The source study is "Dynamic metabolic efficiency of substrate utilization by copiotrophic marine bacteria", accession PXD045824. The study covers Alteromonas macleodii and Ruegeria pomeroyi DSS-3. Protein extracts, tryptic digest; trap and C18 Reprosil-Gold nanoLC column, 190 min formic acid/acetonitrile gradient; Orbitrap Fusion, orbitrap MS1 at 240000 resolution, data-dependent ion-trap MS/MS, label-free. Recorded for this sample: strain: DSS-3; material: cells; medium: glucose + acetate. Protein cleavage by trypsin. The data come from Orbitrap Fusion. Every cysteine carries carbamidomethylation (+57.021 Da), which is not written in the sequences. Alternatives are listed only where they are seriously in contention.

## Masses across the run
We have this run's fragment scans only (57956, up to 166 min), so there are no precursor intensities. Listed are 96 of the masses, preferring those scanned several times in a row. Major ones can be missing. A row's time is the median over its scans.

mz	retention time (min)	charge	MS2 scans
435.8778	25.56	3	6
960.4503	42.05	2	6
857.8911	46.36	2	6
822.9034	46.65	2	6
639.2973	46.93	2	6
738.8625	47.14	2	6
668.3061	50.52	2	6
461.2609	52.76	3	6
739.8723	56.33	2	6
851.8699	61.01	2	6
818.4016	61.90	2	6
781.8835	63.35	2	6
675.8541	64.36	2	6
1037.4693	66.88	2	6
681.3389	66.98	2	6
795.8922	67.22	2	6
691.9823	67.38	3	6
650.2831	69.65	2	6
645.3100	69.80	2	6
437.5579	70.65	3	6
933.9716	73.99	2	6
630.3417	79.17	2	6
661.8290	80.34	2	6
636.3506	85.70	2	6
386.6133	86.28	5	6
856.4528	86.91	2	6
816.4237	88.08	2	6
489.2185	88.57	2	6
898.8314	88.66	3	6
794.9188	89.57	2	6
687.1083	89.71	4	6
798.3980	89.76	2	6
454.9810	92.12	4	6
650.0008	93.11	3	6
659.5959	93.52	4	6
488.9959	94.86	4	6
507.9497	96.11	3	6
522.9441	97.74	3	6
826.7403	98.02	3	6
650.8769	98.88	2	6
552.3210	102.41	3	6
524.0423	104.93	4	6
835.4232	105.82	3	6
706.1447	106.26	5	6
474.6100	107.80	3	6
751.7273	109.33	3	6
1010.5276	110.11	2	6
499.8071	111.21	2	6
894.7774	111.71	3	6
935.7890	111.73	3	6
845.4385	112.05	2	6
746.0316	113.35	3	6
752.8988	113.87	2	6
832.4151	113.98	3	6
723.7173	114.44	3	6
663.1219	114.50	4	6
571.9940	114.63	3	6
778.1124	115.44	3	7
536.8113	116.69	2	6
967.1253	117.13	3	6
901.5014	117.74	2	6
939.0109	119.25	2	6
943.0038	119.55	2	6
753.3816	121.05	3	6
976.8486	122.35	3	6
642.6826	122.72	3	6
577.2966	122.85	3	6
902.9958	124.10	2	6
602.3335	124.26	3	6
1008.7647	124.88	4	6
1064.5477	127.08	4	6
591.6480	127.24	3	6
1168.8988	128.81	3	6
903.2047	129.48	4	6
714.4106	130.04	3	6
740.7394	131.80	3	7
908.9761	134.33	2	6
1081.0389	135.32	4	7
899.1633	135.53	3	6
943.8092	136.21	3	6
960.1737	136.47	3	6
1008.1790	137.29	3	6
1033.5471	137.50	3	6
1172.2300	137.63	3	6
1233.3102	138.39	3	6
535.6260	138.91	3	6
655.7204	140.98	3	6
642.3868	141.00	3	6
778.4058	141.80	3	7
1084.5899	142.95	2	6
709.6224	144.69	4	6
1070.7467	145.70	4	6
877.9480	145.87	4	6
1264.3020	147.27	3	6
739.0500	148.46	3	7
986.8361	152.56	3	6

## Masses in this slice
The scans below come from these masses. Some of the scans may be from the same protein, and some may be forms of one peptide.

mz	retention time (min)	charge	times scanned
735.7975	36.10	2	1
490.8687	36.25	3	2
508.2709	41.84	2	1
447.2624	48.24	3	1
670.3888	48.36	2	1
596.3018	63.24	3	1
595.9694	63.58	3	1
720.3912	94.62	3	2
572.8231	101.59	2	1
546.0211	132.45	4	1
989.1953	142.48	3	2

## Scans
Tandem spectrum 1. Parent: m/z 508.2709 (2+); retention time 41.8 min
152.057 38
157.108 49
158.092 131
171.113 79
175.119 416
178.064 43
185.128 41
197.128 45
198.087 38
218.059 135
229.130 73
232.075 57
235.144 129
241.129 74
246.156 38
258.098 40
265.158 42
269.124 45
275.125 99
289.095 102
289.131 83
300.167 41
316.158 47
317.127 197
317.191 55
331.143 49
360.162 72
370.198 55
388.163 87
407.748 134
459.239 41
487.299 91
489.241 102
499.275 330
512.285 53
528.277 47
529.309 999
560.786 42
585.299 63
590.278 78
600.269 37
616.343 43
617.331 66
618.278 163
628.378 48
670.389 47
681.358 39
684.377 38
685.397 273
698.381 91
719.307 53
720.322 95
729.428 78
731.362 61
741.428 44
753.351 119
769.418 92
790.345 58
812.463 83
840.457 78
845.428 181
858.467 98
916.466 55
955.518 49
Interpreted peaks: 529.31 = y(5); 175.12 = y(1); 685.40 = y(7); 317.13 = CGV internal; 845.43 = y(8); 218.06 = CG internal; 158.09 = y(1)-NH3; 289.10 = ACG internal; 388.16 = b(4); 171.11 = b(2); 232.08 = AC internal; 916.47 = y(9); 512.29 = y(5)-NH3; 157.11 = y(1)-H2O; 331.14 = b(3); 628.38 = y(6); 316.16 = y(3)-NH3; 197.13 = VP internal; 265.16 = y(5)^2
Plausible peptides: {"VACGVPVTGR": "99%"}
Likely interfering peptide: RELEGLAAR, charge 2, m/z 507.79; its peaks: 246.16 = y(2); 317.19 = y(3); 487.30 = y(5); 528.28 = b(4); 585.30 = b(5); 616.34 = y(6); 698.38 = b(6); 729.43 = y(7); 769.42 = b(7); 840.46 = b(8); 858.47 = y(8)

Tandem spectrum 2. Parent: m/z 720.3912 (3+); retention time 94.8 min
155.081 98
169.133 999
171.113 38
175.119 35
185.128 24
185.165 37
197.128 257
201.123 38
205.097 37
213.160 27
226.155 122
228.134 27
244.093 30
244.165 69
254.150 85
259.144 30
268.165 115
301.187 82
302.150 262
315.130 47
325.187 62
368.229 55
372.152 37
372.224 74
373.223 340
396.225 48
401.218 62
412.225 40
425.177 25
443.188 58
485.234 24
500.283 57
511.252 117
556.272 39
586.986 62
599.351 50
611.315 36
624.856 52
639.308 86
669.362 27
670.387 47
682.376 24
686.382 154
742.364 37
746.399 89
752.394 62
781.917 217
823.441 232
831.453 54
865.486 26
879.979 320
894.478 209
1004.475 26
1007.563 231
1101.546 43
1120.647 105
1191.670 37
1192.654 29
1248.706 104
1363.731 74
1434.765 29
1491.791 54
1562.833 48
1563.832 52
Interpreted peaks: 169.13 = PV-CO internal; 373.22 = a(4); 879.98 = y(19)^2; 302.15 = b(3); 197.13 = PV internal; 823.44 = y(8); 1007.56 = y(10); 781.92 = y(17)^2; 894.48 = y(9); 686.38 = y(7); 226.16 = y(2)-H2O; 511.25 = PVAGAD internal; 268.17 = PVA internal; 1120.65 = y(11); 1248.71 = y(13); 155.08 = GP internal; 746.40 = y(16)^2; 254.15 = GPV internal; 301.19 = y(3); 1363.73 = y(14); 372.22 = y(4); 244.17 = y(2); 401.22 = b(4); 325.19 = PVAG internal; 500.28 = y(5); 831.45 = y(18)^2; 1491.79 = y(16); 1563.83 = y(17) iso1; 624.86 = y(13)^2; 599.35 = y(6); 396.23 = PVAGA internal; 1562.83 = y(17); 315.13 = AGAD internal; 412.23 = y(8)^2; 171.11 = VA internal; 205.10 = b(2); 244.09 = GAD internal; 1434.77 = y(15); 228.13 = VQ internal; 669.36 = y(7)-NH3; 185.13 = AI internal; 682.38 = y(14)^2
Plausible peptides: {"FGPVPVAGADGAILAHSVQAGPK": "99%"}

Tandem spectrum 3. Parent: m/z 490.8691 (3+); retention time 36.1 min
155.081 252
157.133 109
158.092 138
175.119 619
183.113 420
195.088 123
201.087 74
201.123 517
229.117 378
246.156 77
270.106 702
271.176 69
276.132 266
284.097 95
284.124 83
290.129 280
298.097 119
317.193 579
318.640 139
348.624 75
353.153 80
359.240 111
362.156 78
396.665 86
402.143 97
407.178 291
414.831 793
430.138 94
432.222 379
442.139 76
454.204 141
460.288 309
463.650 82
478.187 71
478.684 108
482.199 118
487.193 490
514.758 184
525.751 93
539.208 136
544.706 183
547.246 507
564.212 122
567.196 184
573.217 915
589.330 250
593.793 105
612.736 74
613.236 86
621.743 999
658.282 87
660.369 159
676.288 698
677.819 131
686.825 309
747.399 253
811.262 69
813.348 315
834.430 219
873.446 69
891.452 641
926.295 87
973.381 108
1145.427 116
Interpreted peaks: 621.74 = y(11)^2; 573.22 = y(10)^2; 414.83 = y(11)^3; 270.11 = DPG internal; 676.29 = y(6); 175.12 = y(1); 317.19 = y(3); 201.12 = a(2); 547.25 = y(5); 487.19 = y(8)^2; 432.22 = y(4); 229.12 = b(2); 813.35 = y(7); 407.18 = y(7)^2; 155.08 = PG internal; 567.20 = PGDCH internal; 544.71 = y(9)^2; 158.09 = y(1)-NH3; 564.21 = y(10)-H2O^2; 298.10 = CH internal; 1145.43 = y(10); 973.38 = y(8); 478.68 = y(8)-NH3^2; 430.14 = PGDC internal; 658.28 = y(6)-H2O; 613.24 = y(11)-H2O^2 iso1; 246.16 = y(2); 612.74 = y(11)-H2O^2; 478.19 = y(8)-H2O^2
Plausible peptides: {"LDPGDCHEDDAAR": "99%"}

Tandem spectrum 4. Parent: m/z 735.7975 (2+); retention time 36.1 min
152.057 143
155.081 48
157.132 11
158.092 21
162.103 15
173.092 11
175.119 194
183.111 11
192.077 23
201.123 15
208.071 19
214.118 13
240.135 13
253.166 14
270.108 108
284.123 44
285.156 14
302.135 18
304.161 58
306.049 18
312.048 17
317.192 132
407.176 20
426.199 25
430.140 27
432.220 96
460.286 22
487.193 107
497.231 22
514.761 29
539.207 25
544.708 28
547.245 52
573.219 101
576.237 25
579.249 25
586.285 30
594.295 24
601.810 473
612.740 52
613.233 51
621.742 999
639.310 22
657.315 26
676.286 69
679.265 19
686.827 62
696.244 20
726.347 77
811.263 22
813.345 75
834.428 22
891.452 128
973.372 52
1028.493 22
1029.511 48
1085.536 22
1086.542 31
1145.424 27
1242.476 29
Same neutral mass as scan 3, in a different charge state and at about the same time. Shared peaks include that scan's y(7), y(7)^2, y(8), y(8)^2, y(9)^2, y(10), y(10)^2 and y(11)^2.
Interpreted peaks: 621.74 = y(11)^2; 175.12 = y(1); 317.19 = y(3); 270.11 = DPG internal; 487.19 = y(8)^2; 573.22 = y(10)^2; 432.22 = y(4); 813.35 = y(7); 676.29 = y(6); 973.37 = y(8); 547.25 = y(5); 612.74 = y(11)-H2O^2; 613.23 = b(11)^2; 155.08 = PG internal; 1242.48 = y(11); 544.71 = y(9)^2; 430.14 = PGDC internal; 1145.42 = y(10); 158.09 = y(1)-NH3; 407.18 = y(7)^2; 679.27 = y(12)^2; 201.12 = a(2)
Plausible peptides: {"LDPGDCHEDDAAR": "99%"}

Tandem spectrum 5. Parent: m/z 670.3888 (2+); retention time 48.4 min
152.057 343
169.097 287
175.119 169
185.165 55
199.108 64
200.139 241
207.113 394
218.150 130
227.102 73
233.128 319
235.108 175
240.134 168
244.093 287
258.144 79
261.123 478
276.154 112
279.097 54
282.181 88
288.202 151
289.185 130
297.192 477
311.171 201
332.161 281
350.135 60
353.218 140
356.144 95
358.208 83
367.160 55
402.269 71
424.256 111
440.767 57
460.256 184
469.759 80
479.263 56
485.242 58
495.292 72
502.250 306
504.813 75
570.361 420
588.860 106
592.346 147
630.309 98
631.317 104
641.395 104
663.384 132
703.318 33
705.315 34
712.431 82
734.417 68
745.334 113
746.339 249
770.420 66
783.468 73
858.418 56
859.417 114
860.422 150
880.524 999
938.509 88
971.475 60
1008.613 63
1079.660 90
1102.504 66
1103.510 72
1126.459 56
Interpreted peaks: 880.52 = y(10); 261.12 = b(2); 297.19 = PAK internal; 570.36 = y(6); 233.13 = a(2); 332.16 = b(3); 200.14 = y(2)-H2O; 311.17 = PAAA internal; 460.26 = b(4); 240.13 = PAA internal; 353.22 = APAL internal; 218.15 = y(2); 289.19 = y(3); 424.26 = PALAA internal; 588.86 = y(13)^2; 641.40 = y(7); 1079.66 = y(12); 282.18 = PAL internal; 938.51 = b(10); 712.43 = y(8); 469.76 = b(10)^2; 504.81 = y(11)^2; 783.47 = y(9); 402.27 = y(4); 770.42 = b(8); 1008.61 = y(11); 440.77 = y(10)^2; 479.26 = PAAAPA internal
Plausible peptides: {"YPAKPAAAPALAAK": "99%"}

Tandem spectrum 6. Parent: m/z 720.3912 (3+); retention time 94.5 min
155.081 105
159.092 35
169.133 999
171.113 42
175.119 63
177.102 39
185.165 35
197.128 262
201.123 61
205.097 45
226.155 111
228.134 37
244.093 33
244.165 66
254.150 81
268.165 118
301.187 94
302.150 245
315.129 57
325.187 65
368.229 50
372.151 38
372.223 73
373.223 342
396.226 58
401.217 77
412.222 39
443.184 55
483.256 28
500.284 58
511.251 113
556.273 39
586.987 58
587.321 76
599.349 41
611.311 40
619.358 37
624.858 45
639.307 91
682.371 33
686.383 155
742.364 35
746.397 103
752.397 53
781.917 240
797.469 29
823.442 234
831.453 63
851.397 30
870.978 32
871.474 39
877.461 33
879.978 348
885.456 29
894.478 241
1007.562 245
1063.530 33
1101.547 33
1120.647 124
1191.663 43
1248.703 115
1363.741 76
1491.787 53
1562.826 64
Same precursor as scan 2 and at about the same time. Recurring here: scan 2's y(14), y(14)^2, y(16), y(16)^2, y(17), y(17)^2, y(18)^2 and y(19)^2.
Interpreted peaks: 169.13 = PV-CO internal; 879.98 = y(19)^2; 373.22 = a(4); 197.13 = PV internal; 1007.56 = y(10); 302.15 = b(3); 894.48 = y(9); 781.92 = y(17)^2; 823.44 = y(8); 686.38 = y(7); 1120.65 = y(11); 268.17 = PVA internal; 1248.70 = y(13); 511.25 = PVAGAD internal; 226.16 = y(2)-H2O; 155.08 = GP internal; 746.40 = y(16)^2; 301.19 = y(3); 254.15 = GPV internal; 401.22 = b(4); 1363.74 = y(14); 372.22 = y(4); 244.17 = y(2); 325.19 = PVAG internal; 1562.83 = y(17); 831.45 = y(18)^2; 396.23 = PVAGA internal; 500.28 = y(5); 315.13 = AGAD internal; 1491.79 = y(16); 624.86 = y(13)^2; 205.10 = b(2); 171.11 = VA internal; 599.35 = y(6); 177.10 = a(2); 871.47 = y(19)-H2O^2 iso1; 412.22 = y(8)^2; 228.13 = VQ internal; 682.37 = y(14)^2; 244.09 = GAD internal; 870.98 = y(19)-H2O^2; 483.26 = y(5)-NH3
Plausible peptides: {"FGPVPVAGADGAILAHSVQAGPK": "99%"}

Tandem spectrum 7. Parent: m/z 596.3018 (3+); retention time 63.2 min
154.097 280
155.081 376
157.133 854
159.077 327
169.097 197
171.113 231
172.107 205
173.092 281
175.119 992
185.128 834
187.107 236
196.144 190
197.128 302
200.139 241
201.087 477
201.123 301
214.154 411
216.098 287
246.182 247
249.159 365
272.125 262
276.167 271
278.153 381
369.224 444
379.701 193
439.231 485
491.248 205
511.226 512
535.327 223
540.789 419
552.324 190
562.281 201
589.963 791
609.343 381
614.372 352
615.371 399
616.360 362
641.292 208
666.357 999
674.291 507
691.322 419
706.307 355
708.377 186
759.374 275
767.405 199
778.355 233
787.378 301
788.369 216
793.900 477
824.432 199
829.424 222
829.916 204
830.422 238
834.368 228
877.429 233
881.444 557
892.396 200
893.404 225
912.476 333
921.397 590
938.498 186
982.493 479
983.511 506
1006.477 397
Interpreted peaks: 666.36 = y(6); 175.12 = y(1); 589.96 = precursor-H2O^3; 881.44 = y(9); 511.23 = b(5)-NH3; 674.29 = b(6)-NH3; 439.23 = y(3); 982.49 = y(10); 793.90 = y(15)^2; 691.32 = b(6); 609.34 = y(5); 787.38 = b(7)-NH3; 216.10 = TGG internal; 276.17 = y(2); 829.42 = y(16)^2; 172.11 = a(2); 824.43 = y(8); 767.41 = y(7); 552.32 = y(4)
Plausible peptides: {"QAGDRYITGGTGGLYTR as its M+1 isotope": "99%"}

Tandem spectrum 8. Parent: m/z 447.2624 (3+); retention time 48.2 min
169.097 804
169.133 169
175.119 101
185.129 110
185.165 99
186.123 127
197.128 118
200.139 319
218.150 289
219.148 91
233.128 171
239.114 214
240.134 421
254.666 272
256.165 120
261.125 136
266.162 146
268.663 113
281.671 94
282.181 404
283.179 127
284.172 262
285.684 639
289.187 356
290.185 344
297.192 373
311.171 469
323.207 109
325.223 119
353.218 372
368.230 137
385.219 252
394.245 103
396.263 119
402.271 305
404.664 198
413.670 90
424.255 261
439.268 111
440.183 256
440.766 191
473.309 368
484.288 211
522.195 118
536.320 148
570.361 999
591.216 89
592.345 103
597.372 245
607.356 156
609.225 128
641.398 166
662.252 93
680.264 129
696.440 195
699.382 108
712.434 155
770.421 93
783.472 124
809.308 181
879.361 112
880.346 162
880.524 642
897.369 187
Same neutral mass as scan 5, in a different charge state and at about the same time. The peaks in common include that scan's y(3), y(4), y(6), y(7), y(8), y(9), y(10) and y(10)^2.
Interpreted peaks: 570.36 = y(6); 880.52 = y(10); 285.68 = y(6)^2; 311.17 = PAAA internal; 240.13 = PAA internal; 282.18 = PAL internal; 297.19 = PAK internal; 353.22 = APAL internal; 473.31 = y(5); 289.19 = y(3); 200.14 = y(2)-H2O; 402.27 = y(4); 218.15 = y(2); 424.26 = PALAA internal; 440.77 = y(10)^2; 233.13 = a(2); 641.40 = y(7); 712.43 = y(8); 536.32 = PAKPAA internal; 368.23 = AKPA internal; 261.13 = b(2); 783.47 = y(9); 256.17 = ALA internal; 699.38 = b(7); 394.25 = PAKP internal; 770.42 = b(8)
Plausible peptides: {"YPAKPAAAPALAAK": "99%"}
Likely interfering peptide: QTGHDSAEAPVVIVTHK, charge 4, m/z 447.99; its peaks: 284.17 = y(2); 385.22 = y(3); 484.29 = y(4); 597.37 = y(5); 696.44 = y(6); 897.37 = b(9)

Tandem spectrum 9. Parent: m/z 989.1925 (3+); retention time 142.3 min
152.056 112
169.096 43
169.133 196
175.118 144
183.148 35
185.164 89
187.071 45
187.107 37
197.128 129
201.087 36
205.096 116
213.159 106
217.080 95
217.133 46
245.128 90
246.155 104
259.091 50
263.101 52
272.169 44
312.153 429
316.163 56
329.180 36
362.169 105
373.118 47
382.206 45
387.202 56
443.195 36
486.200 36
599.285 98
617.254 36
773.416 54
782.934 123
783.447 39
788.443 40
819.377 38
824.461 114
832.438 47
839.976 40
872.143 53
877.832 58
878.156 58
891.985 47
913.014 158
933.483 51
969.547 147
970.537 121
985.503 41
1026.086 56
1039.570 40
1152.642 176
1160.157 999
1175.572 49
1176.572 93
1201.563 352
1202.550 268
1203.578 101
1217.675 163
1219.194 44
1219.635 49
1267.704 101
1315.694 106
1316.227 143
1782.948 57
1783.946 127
Interpreted peaks: 1160.16 = y(23)^2; 312.15 = PVD internal; 1217.68 = y(24)^2; 913.01 = y(18)^2; 969.55 = y(19)^2; 175.12 = y(1); 782.93 = y(16)^2; 205.10 = b(2); 246.16 = y(2); 1026.09 = y(20)^2; 382.21 = PGNL internal; 1039.57 = y(10); 443.20 = MPVD internal
Plausible peptides: {"FGMPVDPGNLLFLGALGARPVIGLPGCAR": "90%"}

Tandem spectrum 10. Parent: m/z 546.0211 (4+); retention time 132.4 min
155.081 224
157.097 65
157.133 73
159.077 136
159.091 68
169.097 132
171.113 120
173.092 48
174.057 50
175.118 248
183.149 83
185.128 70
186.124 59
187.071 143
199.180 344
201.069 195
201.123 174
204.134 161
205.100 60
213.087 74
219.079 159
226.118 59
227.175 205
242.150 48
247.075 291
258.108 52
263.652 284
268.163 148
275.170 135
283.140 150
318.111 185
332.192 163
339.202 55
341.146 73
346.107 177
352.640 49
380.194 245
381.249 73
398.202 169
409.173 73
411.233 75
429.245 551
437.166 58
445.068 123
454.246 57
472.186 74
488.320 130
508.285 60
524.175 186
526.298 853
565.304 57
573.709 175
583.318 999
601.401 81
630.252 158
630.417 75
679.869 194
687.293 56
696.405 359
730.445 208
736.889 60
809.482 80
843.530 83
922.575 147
Interpreted peaks: no assignments
Plausible peptides: none found

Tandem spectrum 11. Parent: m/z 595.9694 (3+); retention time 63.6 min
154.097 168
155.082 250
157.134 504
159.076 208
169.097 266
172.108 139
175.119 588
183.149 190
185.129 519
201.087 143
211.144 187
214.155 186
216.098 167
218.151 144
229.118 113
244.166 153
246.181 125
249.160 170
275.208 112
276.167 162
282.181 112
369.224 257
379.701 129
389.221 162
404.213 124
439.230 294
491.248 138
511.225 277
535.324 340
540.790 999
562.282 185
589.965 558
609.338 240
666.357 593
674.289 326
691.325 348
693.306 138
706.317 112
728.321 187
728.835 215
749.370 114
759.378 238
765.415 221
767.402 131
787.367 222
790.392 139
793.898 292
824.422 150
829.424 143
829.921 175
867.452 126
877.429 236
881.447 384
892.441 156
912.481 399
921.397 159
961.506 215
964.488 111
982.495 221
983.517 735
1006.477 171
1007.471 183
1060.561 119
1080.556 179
Interpreted peaks: 666.36 = y(6); 175.12 = y(1); 589.97 = precursor-H2O^3; 881.45 = y(9); 674.29 = b(6)-NH3; 439.23 = y(3); 793.90 = y(15)^2; 511.23 = b(5)-NH3; 609.34 = y(5); 787.37 = b(7)-NH3; 982.50 = y(10); 829.92 = y(16)^2 iso1; 216.10 = TGG internal; 276.17 = y(2); 824.42 = y(8); 829.42 = y(16)^2; 172.11 = a(2); 767.40 = y(7); 964.49 = y(10)-H2O
Plausible peptides: {"QAGDRYITGGTGGLYTR": "99%"}

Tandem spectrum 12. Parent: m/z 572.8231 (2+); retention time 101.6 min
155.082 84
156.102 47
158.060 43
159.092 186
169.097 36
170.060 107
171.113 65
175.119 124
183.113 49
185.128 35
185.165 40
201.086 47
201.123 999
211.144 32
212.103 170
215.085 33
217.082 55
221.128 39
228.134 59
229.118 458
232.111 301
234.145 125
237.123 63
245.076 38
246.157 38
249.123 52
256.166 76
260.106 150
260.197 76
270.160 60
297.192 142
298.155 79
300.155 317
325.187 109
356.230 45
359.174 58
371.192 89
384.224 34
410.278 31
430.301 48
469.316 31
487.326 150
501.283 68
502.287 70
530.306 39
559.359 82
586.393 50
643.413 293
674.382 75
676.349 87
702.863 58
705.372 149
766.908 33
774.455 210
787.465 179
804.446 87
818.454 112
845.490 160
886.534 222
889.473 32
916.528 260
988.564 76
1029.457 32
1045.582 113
Interpreted peaks: 201.12 = a(2); 229.12 = b(2); 300.16 = b(3); 643.41 = y(7); 916.53 = y(10); 774.46 = y(8); 845.49 = y(9); 260.11 = AMG internal; 487.33 = y(5); 371.19 = b(4); 256.17 = IAA internal; 260.20 = y(2); 171.11 = GL internal; 228.13 = GGL internal; 359.17 = AMGV internal; 586.39 = y(6); 430.30 = y(4); 185.13 = IA internal
Plausible peptides: {"DIAAMGVGGLLK": "99%"}

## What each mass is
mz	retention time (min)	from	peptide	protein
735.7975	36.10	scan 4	LDPGDCHEDDAAR	Molybdopterin biosynthesis protein (Q5LQ57)
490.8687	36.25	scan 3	LDPGDCHEDDAAR	Molybdopterin biosynthesis protein (Q5LQ57)
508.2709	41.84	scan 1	VACGVPVTGR	Molybdopterin biosynthesis protein (Q5LQ57)
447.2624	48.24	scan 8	YPAKPAAAPALAAK	EthD domain-containing protein (Q5LKN8)
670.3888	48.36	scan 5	YPAKPAAAPALAAK	EthD domain-containing protein (Q5LKN8)
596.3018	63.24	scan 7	QAGDRYITGGTGGLYTR as its M+1 isotope	EthD domain-containing protein (Q5LKN8)
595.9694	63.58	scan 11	QAGDRYITGGTGGLYTR	EthD domain-containing protein (Q5LKN8)
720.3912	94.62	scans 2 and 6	FGPVPVAGADGAILAHSVQAGPK	Molybdopterin biosynthesis protein (Q5LQ57)
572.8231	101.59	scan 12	DIAAMGVGGLLK	Molybdopterin biosynthesis protein (Q5LQ57)
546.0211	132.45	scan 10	not assigned	-
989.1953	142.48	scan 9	FGMPVDPGNLLFLGALGARPVIGLPGCAR	Molybdopterin biosynthesis protein (Q5LQ57)

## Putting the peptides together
- Scans 1, 2, 3, 4, 6, 9 and 12: 5 peptides of Molybdopterin biosynthesis protein (SPO2639, Q5LQ57). These scans cover residues 3-25, 54-66, 256-284 and 298-319 of its 346 residues.
- Scans 5, 7, 8 and 11: 2 peptides of EthD domain-containing protein (SPOA0343, Q5LKN8). These scans cover residues 11-24 and 177-193 of its 203 residues.